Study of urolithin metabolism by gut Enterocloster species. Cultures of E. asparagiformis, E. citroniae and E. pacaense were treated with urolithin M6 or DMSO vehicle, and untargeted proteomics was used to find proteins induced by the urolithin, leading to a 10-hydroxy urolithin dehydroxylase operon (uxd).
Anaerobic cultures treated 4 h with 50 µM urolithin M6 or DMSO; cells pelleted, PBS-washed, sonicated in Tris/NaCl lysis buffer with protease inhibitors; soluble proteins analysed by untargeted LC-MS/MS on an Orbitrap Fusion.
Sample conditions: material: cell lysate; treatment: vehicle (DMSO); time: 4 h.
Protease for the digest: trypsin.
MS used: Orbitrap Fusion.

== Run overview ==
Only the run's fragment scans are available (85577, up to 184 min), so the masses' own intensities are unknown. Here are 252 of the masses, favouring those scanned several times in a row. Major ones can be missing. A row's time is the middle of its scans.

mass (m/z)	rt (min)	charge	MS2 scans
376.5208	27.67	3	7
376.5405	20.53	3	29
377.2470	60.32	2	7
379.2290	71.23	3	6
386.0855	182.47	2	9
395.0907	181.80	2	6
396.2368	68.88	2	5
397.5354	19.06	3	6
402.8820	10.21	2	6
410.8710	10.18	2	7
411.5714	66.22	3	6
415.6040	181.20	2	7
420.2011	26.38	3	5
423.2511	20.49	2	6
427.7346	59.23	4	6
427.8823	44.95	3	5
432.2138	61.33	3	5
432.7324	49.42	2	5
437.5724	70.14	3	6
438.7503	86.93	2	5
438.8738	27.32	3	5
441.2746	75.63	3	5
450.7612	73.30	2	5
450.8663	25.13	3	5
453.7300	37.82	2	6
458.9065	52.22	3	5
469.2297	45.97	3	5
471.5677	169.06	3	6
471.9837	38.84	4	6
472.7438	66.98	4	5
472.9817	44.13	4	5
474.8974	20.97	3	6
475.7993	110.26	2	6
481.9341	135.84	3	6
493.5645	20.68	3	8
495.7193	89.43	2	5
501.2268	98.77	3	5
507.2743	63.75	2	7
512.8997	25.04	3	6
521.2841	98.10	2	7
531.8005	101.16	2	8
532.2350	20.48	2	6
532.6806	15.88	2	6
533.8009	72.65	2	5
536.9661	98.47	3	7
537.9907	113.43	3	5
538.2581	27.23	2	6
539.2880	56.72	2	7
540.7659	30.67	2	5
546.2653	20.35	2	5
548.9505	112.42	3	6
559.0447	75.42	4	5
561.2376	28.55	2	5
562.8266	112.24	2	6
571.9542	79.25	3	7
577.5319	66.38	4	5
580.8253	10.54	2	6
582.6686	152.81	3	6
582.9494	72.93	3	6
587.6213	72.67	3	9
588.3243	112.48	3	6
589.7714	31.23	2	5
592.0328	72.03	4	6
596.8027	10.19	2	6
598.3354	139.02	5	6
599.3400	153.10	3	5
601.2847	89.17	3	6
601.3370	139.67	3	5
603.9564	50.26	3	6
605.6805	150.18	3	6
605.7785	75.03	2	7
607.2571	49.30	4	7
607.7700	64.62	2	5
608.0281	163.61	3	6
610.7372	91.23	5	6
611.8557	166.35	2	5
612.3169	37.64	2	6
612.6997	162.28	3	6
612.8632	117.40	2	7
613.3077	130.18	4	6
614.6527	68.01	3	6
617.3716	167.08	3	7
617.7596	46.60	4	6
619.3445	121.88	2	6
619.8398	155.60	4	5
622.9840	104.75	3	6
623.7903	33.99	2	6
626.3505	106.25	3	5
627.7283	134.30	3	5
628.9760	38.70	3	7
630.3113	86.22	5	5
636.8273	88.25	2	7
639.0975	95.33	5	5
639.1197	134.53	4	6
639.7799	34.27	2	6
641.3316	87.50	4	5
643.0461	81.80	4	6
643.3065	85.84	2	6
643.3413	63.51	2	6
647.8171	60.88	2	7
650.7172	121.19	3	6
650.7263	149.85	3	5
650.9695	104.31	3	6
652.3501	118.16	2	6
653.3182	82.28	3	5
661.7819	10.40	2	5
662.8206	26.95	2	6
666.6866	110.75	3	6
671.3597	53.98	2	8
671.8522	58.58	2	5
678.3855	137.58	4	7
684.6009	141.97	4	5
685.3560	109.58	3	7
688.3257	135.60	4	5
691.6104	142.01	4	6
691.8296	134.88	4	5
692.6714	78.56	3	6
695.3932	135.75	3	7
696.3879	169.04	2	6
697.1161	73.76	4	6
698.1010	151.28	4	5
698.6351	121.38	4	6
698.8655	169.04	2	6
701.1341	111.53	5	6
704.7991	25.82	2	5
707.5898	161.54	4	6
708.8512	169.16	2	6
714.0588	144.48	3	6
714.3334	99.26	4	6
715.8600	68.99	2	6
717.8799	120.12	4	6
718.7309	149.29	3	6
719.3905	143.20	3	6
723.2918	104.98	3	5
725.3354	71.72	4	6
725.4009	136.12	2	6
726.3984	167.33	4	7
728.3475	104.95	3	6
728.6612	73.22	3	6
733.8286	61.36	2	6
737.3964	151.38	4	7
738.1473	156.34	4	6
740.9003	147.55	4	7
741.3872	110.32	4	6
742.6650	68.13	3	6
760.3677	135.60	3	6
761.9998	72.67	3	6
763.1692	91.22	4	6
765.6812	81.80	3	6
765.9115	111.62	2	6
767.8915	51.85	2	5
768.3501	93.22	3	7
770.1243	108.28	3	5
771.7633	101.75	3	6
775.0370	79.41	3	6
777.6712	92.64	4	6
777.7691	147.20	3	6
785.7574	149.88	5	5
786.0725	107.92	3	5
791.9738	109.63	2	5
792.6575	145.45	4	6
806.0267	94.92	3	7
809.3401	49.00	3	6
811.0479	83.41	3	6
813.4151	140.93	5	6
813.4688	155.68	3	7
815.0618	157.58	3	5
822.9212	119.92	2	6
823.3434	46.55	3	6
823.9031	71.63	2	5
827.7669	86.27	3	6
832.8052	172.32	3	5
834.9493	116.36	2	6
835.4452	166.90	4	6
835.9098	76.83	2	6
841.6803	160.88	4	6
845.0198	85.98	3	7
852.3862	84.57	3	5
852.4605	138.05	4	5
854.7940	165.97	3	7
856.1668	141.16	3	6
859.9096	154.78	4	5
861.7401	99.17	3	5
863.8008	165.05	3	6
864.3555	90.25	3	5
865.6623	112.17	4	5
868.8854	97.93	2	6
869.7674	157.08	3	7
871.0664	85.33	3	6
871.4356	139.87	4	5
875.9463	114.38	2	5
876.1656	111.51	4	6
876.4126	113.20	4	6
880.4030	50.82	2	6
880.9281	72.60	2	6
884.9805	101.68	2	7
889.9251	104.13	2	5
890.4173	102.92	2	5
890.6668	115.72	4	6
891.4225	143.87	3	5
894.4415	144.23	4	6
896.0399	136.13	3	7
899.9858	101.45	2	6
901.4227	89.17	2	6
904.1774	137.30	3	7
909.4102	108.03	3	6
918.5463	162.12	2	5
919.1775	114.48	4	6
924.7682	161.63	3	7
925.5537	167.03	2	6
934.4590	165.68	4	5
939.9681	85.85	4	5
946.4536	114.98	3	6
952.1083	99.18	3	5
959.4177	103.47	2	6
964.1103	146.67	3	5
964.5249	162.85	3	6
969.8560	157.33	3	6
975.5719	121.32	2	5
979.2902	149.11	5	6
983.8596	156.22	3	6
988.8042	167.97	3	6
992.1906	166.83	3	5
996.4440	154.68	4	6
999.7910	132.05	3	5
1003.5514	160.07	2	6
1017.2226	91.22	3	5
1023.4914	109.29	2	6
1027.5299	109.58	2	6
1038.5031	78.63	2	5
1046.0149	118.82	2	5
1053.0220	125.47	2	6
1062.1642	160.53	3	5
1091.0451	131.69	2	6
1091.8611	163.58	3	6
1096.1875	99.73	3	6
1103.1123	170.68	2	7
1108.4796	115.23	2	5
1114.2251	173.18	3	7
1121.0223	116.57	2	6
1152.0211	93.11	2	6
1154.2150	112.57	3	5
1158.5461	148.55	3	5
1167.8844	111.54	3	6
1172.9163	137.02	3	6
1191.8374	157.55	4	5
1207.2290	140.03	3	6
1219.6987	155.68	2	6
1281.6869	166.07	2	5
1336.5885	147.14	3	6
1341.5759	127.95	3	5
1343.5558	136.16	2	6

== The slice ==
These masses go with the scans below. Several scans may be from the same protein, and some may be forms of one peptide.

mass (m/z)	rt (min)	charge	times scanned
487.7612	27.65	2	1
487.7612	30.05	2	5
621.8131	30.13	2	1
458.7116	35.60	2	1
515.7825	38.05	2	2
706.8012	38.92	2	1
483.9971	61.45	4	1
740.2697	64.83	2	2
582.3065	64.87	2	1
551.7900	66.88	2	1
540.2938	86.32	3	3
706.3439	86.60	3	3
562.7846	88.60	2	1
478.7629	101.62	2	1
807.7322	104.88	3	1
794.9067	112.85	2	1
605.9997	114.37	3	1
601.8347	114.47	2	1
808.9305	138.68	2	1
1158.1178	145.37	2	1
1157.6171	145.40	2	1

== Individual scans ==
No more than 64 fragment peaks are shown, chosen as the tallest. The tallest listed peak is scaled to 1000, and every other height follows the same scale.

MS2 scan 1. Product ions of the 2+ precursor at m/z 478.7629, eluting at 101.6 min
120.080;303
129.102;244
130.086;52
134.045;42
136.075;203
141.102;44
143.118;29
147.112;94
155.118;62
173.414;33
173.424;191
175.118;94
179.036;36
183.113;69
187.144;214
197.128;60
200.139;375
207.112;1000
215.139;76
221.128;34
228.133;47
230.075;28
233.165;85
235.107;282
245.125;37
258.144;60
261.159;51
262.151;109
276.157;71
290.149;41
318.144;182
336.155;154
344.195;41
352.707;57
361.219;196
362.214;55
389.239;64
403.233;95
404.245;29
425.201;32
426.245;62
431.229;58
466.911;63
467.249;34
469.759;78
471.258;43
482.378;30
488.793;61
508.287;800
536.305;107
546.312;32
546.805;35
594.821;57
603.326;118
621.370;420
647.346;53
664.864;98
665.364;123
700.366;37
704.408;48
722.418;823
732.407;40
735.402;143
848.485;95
Match: SFTLFVSR
Probability: 99%
Assignments:
120.080  imm F
175.118  y1
187.144  int. TL-CO
197.128  int. TL-H2O
207.112  a2
215.139  int. TL
233.165  int. LF-CO
235.107  b2
245.125  y2-NH3
261.159  int. LF
262.151  y2
318.144  b3-H2O
336.155  b3
344.195  y3-NH3
352.707  y6-H2O++
361.219  y3
426.245  y7-H2O++
431.229  b4-H2O
469.759  parent-H2O++
508.287  y4
621.370  y5
704.408  y6-H2O
722.418  y6

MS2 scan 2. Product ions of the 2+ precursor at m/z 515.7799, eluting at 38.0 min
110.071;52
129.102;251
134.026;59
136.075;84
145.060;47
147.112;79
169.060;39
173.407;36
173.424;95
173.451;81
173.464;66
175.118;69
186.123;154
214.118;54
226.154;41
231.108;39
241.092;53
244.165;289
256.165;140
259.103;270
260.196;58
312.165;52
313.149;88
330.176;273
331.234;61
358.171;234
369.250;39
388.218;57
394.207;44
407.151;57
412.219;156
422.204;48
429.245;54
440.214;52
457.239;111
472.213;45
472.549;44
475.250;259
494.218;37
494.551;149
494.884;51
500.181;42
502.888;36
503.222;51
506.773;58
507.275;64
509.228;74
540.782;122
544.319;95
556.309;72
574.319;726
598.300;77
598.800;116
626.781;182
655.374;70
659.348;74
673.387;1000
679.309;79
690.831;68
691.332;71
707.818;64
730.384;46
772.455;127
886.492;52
Match: GSNVVVSGSPK
Probability: 99%
Assignments:
129.102  y1-H2O
145.060  b2
147.112  y1
186.123  int. NV-CO
214.118  int. NV
226.154  y2-H2O
231.108  a3
241.092  b3-H2O
244.165  y2
259.103  b3
330.176  a4
358.171  b4
388.218  y4
429.245  a5
440.214  b5-NH3
457.239  b5
475.250  y5
506.773  parent-H2O++
507.275  parent-H2O++ 13C
556.309  b6
574.319  y6
655.374  y7-H2O
673.387  y7
772.455  y8
886.492  y9

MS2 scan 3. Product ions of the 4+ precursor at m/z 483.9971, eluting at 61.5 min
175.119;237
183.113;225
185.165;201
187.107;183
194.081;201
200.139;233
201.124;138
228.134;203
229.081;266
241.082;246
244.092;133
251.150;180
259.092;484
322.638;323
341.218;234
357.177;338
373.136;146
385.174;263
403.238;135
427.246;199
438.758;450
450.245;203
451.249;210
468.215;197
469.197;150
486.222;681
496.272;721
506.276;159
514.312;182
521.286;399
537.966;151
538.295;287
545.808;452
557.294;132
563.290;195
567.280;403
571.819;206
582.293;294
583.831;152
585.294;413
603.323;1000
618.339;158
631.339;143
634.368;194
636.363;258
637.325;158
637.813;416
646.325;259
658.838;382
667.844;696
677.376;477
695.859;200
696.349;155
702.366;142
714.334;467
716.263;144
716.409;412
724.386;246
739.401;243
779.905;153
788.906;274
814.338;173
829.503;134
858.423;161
Match: INEEIEDVDAKYKNPR
Probability: 99%
Assignments:
175.119  y1
200.139  a2
228.134  b2
241.082  int. EE-H2O
244.092  int. NE
259.092  int. EE
357.177  b3
373.136  int. NEE
403.238  y6++
438.758  y7++
468.215  b4-H2O
469.197  b4-NH3
486.222  b4
496.272  y8++
514.312  y4
545.808  y9++
603.323  y10++
658.838  y11-H2O++
667.844  y11++
677.376  y5
724.386  y12++
779.905  y13-H2O++
788.906  y13++

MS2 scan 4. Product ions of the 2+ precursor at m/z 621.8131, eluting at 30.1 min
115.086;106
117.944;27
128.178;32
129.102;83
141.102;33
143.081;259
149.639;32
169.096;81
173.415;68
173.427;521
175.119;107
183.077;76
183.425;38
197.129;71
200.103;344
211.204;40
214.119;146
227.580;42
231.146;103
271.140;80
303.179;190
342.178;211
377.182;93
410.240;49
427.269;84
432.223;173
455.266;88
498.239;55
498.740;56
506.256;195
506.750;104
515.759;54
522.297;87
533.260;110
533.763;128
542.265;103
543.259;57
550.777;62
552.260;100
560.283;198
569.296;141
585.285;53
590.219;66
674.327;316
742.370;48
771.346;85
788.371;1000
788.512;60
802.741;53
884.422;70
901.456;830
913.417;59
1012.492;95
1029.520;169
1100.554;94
Match: AAAQLNNQEQR
Probability: 99%
Assignments:
115.086  a2
143.081  b2
175.119  y1
200.103  int. AQ
214.119  b3
271.140  int. AAQ
303.179  y2
342.178  b4
427.269  a5
432.223  y3
455.266  b5
506.256  y8-H2O++
506.750  y8-NH3++
542.265  y4-H2O
543.259  y4-NH3
550.777  y9++
560.283  y4
569.296  b6
674.327  y5
771.346  y6-NH3
788.371  y6
884.422  y7-NH3
901.456  y7
1012.492  y8-NH3
1029.520  y8
1100.554  y9

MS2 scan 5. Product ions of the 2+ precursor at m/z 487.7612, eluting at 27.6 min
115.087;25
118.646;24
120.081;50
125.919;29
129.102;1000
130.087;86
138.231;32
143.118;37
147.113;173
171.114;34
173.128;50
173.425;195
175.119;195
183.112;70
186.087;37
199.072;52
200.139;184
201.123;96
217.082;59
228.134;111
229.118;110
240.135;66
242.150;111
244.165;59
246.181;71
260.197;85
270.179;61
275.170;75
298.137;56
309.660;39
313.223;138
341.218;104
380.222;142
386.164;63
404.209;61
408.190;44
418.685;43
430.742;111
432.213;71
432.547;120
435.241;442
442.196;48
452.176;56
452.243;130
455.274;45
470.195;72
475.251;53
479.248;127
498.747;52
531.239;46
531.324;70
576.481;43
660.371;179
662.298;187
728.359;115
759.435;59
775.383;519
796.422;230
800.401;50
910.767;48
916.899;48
Match: KAIEEQEK
Probability: 85%
Other possibilities: AKIEEQEK (prob. 5%)
Assignments for the first candidate:
129.102  y1-H2O
130.087  y1-NH3
147.113  y1
183.112  b2-NH3
200.139  b2
313.223  b3
404.209  y3
479.248  parent-NH3++
662.298  y5
775.383  y6

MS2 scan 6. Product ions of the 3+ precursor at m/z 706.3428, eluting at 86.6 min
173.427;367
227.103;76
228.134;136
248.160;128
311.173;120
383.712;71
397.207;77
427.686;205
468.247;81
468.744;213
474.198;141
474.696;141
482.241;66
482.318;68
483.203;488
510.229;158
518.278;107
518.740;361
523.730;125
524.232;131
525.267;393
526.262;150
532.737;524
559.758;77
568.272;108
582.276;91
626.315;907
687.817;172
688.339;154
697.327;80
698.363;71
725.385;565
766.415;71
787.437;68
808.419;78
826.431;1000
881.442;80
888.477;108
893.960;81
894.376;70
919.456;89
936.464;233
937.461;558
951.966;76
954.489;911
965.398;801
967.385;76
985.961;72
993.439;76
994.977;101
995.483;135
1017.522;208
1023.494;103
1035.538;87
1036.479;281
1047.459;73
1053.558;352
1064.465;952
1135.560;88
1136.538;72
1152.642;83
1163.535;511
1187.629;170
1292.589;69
Match: no confident match

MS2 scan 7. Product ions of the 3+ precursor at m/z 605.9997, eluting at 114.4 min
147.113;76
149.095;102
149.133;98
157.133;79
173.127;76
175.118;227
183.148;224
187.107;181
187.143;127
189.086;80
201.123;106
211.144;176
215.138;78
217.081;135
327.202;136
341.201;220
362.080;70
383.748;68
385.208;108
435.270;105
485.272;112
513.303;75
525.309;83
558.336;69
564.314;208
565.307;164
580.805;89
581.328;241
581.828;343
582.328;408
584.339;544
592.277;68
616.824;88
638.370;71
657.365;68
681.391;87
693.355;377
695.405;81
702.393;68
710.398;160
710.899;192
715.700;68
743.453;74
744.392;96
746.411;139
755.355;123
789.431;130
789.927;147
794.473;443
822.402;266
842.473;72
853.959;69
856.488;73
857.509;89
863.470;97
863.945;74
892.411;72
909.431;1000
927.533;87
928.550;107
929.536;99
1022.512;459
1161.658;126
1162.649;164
Match: AKDLGVPIISEEEFLR
Probability: 99%
Assignments:
173.127  int. IS-CO
175.118  y1
183.148  int. PI-CO
189.086  int. SE-CO
201.123  int. IS
211.144  int. PI
217.081  int. SE
341.201  b7++
385.208  int. DLGV
435.270  y3
485.272  b5
564.314  y4
584.339  b6
616.824  y10++
657.365  y11-H2O++
681.391  b7
693.355  y5
794.473  b8
822.402  y6
892.411  y7-NH3
909.431  y7
1022.512  y8

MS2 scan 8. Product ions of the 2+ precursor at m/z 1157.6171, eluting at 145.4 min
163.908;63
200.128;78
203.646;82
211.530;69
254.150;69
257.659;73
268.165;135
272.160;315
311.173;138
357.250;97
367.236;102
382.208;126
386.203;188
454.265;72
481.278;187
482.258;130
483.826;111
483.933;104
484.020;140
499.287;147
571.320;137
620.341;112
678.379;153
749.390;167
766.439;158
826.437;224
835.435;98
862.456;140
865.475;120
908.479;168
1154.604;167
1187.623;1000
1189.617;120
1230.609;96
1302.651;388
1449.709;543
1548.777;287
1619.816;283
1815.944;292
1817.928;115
Match: TGLINPVAVFDPVELEGTTVSR
Probability: 90%
Assignments:
254.150  b3-H2O
268.165  int. PVA
272.160  b3
311.173  int. NPV
367.236  b4-H2O
382.208  int. NPVA
481.278  b5-H2O
482.258  b5-NH3
499.287  b5
620.341  y6
678.379  b7-NH3
749.390  y7
766.439  b8
862.456  y8
908.479  y17++
1187.623  y11
1302.651  y12
1449.709  y13
1548.777  y14
1619.816  y15
1815.944  y17

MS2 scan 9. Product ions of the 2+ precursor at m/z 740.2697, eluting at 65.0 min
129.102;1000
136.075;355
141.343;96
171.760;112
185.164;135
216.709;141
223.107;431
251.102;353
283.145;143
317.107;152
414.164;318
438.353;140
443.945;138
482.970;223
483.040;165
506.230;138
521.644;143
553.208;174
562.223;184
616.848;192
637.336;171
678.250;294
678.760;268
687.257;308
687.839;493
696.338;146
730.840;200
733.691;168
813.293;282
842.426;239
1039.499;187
Match: unidentified

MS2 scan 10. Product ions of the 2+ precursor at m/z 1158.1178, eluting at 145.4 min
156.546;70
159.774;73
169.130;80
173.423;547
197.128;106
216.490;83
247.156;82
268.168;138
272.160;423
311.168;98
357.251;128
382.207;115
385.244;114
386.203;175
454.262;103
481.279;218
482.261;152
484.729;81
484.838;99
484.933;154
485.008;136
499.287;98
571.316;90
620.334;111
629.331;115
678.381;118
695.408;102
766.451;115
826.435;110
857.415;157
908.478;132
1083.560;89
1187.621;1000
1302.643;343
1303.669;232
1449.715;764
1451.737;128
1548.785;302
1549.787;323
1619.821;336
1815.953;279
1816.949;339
Match: TGLINPVAVFDPVELEGTTVSR picked at isotope +1
Probability: 90%
Assignments:
197.128  int. PV
272.160  b3
357.251  a4
382.207  int. NPVA
385.244  b4
481.279  b5-H2O
482.261  b5-NH3
499.287  b5
620.334  y6
629.331  int. PVAVFD
678.381  b7-NH3
695.408  b7
766.451  b8
908.478  y17++
1187.621  y11
1302.643  y12
1449.715  y13
1548.785  y14
1549.787  y14 13C
1619.821  y15
1815.953  y17
1816.949  y17 13C

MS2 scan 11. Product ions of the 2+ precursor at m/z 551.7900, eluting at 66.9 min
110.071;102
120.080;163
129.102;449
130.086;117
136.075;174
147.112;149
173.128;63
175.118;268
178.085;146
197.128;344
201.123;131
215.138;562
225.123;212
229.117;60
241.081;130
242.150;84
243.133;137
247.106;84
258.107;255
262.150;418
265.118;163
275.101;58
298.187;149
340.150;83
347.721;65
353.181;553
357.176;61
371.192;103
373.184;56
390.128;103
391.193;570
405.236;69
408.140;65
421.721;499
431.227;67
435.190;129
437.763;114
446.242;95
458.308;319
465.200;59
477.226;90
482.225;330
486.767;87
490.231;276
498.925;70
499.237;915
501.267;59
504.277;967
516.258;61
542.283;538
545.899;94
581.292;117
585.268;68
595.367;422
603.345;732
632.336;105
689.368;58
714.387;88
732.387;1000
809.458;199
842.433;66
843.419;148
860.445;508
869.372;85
Match: ELQEVIESR
Probability: 99%
Assignments:
175.118  y1
201.123  int. EV-CO
215.138  a2
225.123  b2-H2O
229.117  int. EV
242.150  int. LQ
243.133  b2
258.107  int. QE
262.150  y2
353.181  b3-H2O
357.176  int. QEV
371.192  b3
373.184  y3-H2O
391.193  y3
421.721  y7-H2O++
482.225  b4-H2O
504.277  y4
581.292  b5-H2O
603.345  y5
732.387  y6
842.433  y7-H2O
843.419  y7-NH3
860.445  y7

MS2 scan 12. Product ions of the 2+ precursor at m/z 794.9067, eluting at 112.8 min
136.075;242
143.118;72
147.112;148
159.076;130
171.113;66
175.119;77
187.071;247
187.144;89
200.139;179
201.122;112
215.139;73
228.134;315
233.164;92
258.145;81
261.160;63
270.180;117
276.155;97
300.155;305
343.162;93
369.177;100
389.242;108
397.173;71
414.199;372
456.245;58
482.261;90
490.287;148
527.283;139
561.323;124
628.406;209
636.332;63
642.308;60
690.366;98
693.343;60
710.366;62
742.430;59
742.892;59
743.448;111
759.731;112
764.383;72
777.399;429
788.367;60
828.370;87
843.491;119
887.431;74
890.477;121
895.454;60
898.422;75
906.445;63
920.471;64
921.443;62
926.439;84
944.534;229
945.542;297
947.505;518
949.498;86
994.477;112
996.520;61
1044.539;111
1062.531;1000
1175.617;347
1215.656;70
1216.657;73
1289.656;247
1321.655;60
Match: DALNIDGLSEATLEK
Probability: 99%
Assignments:
143.118  int. GL-CO
147.112  y1
159.076  a2
171.113  int. GL
187.071  b2
187.144  int. TL-CO
200.139  int. LN-CO
201.122  int. LS
215.139  int. TL
228.134  int. LN
258.145  y2-H2O
276.155  y2
300.155  b3
343.162  int. NID
389.242  y3
397.173  b4-NH3
414.199  b4
456.245  int. LNID
490.287  y4
527.283  b5
561.323  y5
636.332  y12-H2O++
642.308  b6
690.366  y6
777.399  y7
890.477  y8
947.505  y9
1062.531  y10
1175.617  y11
1289.656  y12

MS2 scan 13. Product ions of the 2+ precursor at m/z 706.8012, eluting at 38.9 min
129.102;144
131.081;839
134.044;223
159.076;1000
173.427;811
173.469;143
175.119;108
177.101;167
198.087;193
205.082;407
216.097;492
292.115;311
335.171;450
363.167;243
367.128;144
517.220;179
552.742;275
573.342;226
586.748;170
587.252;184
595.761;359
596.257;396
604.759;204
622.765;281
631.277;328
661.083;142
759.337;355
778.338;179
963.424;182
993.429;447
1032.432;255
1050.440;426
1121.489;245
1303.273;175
Match: SAGFGKDNTDQSAD
Probability: 99%
Assignments:
131.081  a2
134.044  y1
159.076  b2
198.087  b3-H2O
205.082  y2
216.097  b3
292.115  y3
335.171  a4
363.167  b4
552.742  b11-NH3++
595.761  b12-H2O++
596.257  b12-NH3++
604.759  b12++
631.277  b13-H2O++
759.337  b8-H2O
993.429  b10
1032.432  y10-H2O
1050.440  y10
1121.489  b11

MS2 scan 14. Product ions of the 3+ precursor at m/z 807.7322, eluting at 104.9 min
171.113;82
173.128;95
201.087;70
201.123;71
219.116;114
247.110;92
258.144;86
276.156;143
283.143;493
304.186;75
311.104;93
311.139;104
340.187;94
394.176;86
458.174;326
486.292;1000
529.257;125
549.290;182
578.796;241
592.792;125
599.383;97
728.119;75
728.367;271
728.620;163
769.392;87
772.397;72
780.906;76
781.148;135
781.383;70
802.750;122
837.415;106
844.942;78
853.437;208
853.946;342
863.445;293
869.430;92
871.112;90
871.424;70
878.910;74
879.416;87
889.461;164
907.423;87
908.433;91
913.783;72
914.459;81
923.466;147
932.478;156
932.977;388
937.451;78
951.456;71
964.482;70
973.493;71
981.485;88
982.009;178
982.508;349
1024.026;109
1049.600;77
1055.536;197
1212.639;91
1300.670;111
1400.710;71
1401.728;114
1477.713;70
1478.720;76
Match: none found

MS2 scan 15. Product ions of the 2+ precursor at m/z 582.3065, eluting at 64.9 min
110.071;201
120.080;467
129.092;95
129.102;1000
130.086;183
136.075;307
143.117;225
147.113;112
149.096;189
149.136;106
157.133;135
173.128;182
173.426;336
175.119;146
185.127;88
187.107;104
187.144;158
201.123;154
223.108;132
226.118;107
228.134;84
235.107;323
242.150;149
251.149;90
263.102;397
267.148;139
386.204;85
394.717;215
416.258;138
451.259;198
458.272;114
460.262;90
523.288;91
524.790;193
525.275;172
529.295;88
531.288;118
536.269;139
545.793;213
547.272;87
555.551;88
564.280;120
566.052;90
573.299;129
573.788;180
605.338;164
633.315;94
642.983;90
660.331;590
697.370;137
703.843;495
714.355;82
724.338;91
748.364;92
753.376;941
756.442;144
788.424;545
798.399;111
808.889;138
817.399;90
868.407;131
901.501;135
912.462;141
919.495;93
Match: DFIKEDIQR
Probability: 99%
Assignments:
120.080  imm F
175.119  y1
235.107  a2
263.102  b2
386.204  y6-NH3++
394.717  y6++
416.258  y3
451.259  y7++
524.790  y8++
531.288  y4
573.299  parent-H2O++
573.788  parent-NH3++
633.315  b5
660.331  y5
788.424  y6
901.501  y7

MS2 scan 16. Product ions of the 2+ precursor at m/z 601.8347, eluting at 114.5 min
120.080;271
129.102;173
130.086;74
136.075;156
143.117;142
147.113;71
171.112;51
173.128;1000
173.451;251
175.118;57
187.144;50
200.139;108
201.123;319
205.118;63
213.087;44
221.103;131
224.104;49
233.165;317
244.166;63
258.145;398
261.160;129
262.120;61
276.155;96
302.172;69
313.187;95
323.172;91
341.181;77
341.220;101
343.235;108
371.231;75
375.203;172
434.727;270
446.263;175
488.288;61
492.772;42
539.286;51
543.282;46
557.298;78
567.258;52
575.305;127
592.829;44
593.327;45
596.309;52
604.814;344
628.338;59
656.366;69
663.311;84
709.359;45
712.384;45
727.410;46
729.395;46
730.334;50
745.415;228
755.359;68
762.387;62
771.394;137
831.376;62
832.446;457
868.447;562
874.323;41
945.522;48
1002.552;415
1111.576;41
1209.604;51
Match: KELQEVIESK
Probability: 60%
Assignments:
129.102  y1-H2O
130.086  y1-NH3
147.113  y1
258.145  b2
343.235  a3
371.231  b3
592.829  parent-H2O++
593.327  parent-NH3++
628.338  b5
727.410  b6
832.446  y7
945.522  y8

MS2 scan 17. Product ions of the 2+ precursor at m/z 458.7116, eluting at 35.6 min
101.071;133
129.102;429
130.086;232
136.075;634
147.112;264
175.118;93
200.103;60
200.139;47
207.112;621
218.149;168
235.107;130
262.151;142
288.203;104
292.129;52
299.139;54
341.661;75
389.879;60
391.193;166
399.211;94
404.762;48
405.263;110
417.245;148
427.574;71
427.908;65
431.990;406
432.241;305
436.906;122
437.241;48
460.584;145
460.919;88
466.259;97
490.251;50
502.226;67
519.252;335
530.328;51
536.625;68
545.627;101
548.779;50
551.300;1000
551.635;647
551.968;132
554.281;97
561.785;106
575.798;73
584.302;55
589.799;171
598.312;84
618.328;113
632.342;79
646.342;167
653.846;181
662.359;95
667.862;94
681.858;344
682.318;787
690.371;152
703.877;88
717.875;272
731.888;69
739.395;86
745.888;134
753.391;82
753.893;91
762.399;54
Match: AYYQESR
Probability: 80%
Assignments:
101.071  imm Q
136.075  imm Y
175.118  y1
207.112  a2
235.107  b2
262.151  y2
341.661  y5++
391.193  y3
502.226  y4-NH3
519.252  y4
682.318  y5

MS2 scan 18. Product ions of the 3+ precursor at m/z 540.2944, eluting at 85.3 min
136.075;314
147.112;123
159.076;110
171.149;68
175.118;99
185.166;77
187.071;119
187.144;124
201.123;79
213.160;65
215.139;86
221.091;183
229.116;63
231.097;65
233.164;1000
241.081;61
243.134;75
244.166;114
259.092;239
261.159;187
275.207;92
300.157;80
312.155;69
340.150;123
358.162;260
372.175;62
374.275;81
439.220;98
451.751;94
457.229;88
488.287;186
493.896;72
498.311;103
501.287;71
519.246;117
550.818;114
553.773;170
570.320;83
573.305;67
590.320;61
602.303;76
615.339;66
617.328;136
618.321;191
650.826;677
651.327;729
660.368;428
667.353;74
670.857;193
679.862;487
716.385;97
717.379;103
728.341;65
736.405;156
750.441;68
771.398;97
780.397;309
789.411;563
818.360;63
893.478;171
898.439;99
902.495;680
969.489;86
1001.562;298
Match: FIEEVVLEGNDVKK
Probability: 99%
Assignments:
147.112  y1
159.076  int. EG-CO
185.166  int. VL-CO
187.071  int. EG
201.123  int. EV-CO
213.160  int. VL
215.139  int. IE-CO
229.116  int. EV
231.097  int. EE-CO
233.164  a2
241.081  int. EE-H2O
243.134  int. IE
259.092  int. EE
261.159  b2
275.207  y2
300.157  int. LEG
340.150  int. EEV-H2O
358.162  int. EEV
372.175  int. IEE
374.275  y3
451.751  y8++
457.229  int. EEVV
501.287  y9++
519.246  b4
550.818  y10++
590.320  a5
615.339  y11++
618.321  b5
660.368  y6
670.857  y12-H2O++
679.862  y12++
717.379  b6
736.405  y13++
771.398  y7-H2O
789.411  y7
902.495  y8
1001.562  y9

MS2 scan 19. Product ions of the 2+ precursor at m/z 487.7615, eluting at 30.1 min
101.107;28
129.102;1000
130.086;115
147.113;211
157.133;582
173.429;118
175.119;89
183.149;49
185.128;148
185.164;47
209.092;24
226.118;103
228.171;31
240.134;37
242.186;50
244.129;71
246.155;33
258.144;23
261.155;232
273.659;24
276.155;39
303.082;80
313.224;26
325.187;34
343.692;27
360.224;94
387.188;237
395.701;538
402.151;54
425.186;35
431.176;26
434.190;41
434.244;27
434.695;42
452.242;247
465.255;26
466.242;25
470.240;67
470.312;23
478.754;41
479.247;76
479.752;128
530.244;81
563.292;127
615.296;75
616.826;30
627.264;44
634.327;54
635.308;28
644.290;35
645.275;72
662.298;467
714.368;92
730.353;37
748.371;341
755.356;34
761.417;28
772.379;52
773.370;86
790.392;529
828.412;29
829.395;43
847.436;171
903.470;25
Match: no reliable match

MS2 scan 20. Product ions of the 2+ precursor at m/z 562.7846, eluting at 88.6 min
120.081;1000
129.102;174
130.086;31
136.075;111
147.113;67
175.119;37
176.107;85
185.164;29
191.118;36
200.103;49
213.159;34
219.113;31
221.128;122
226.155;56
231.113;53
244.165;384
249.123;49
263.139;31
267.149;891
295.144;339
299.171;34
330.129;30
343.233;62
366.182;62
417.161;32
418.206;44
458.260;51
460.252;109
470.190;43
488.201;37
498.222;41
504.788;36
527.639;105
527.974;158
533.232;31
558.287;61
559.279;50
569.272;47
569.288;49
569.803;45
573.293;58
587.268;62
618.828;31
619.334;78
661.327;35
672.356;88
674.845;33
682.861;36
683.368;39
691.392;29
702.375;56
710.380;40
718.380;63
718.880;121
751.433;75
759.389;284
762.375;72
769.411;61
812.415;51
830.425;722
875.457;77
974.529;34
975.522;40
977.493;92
Match: FFASVDDVPK
Probability: 99%
Assignments:
120.081  imm F
129.102  y1-H2O
130.086  y1-NH3
147.113  y1
191.118  int. FA-CO
219.113  int. FA
226.155  y2-H2O
244.165  y2
267.149  a2
295.144  b2
330.129  int. VDD
343.233  y3
366.182  b3
417.161  int. SVDD
458.260  y4
573.293  y5
672.356  y6
759.389  y7
812.415  y8-H2O
830.425  y8
977.493  y9

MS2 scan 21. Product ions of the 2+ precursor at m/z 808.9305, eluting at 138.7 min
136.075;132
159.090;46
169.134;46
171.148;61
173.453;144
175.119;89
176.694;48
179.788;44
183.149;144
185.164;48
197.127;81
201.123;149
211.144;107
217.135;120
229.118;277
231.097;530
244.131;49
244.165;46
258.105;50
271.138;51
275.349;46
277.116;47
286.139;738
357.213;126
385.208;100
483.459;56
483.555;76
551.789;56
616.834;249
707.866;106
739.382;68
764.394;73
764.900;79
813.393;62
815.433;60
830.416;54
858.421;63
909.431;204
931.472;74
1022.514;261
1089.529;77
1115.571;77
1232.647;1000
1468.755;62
Against scan 7, this peptide measures about 199.13 Da lighter. Recurring here: scan 7's y1, y7, y8 and y10++. Moved by the same mass: scan 7's b5 to 286.139 (b3 here), b6 to 385.208 (b4 here).
Match: DLGVPIISEEEFLR
Probability: 90%
Assignments:
169.134  int. VP-CO
175.119  y1
183.149  int. PI-CO
197.127  int. VP
201.123  a2
211.144  int. PI
229.118  b2
277.116  int. EF
286.139  b3
357.213  a4
385.208  b4
616.834  y10++
909.431  y7
1022.514  y8
1232.647  y10

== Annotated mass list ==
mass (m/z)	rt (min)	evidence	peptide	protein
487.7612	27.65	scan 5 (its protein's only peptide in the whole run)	KAIEEQEK	Siphovirus Gp157 (C0DAK9) (rests on one peptide)
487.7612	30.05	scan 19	unknown	-
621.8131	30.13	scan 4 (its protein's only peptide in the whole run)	AAAQLNNQEQR	ATP:guanido phosphotransferase, C-terminal catalytic domain protein (C0D1P6) (rests on one peptide)
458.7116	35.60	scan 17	AYYQESR (uncertain)	ligA, if the peptide is right
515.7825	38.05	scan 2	GSNVVVSGSPK	CDP-glycerol--glycerophosphate glycerophosphotransferase (A0ABV2FXC7)
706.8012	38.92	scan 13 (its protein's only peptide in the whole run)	SAGFGKDNTDQSAD	G3E family GTPase (A0ABV2FZU4) (rests on one peptide)
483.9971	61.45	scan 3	INEEIEDVDAKYKNPR	ligA
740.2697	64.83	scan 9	unknown	-
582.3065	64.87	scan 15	DFIKEDIQR	CDP-glycerol--glycerophosphate glycerophosphotransferase (A0ABV2FXC7)
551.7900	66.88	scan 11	ELQEVIESR	ligA
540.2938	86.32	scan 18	FIEEVVLEGNDVKK	CDP-glycerol--glycerophosphate glycerophosphotransferase (A0ABV2FXC7)
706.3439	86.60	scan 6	unknown	-
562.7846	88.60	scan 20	FFASVDDVPK	nagB
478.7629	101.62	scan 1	SFTLFVSR	ligA
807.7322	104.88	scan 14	unknown	-
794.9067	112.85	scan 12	DALNIDGLSEATLEK	ligA
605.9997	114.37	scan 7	AKDLGVPIISEEEFLR	ligA
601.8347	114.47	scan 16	KELQEVIESK (uncertain)	a variant or close relative of ligA, if the peptide is right
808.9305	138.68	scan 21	DLGVPIISEEEFLR	ligA
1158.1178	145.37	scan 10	TGLINPVAVFDPVELEGTTVSR picked at isotope +1	ligA
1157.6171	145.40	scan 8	TGLINPVAVFDPVELEGTTVSR	ligA

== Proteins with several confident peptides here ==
- Scans 1, 3, 7, 8, 10, 11, 12 and 21: 7 peptides of DNA ligase (ligA, A0ABV1D3Z8, Enterocloster hominis). These scans cover residues 170-185, 317-338, 418-440, 595-603 and 633-648 of its 650 residues. Scans 16 and 17 may belong here too.
- Scans 2, 15 and 18: 3 peptides of CDP-glycerol--glycerophosphate glycerophosphotransferase (ABID13_002329, A0ABV2FXC7, Enterocloster citroniae). These scans cover residues 260-270 and 433-455 of its 493 residues.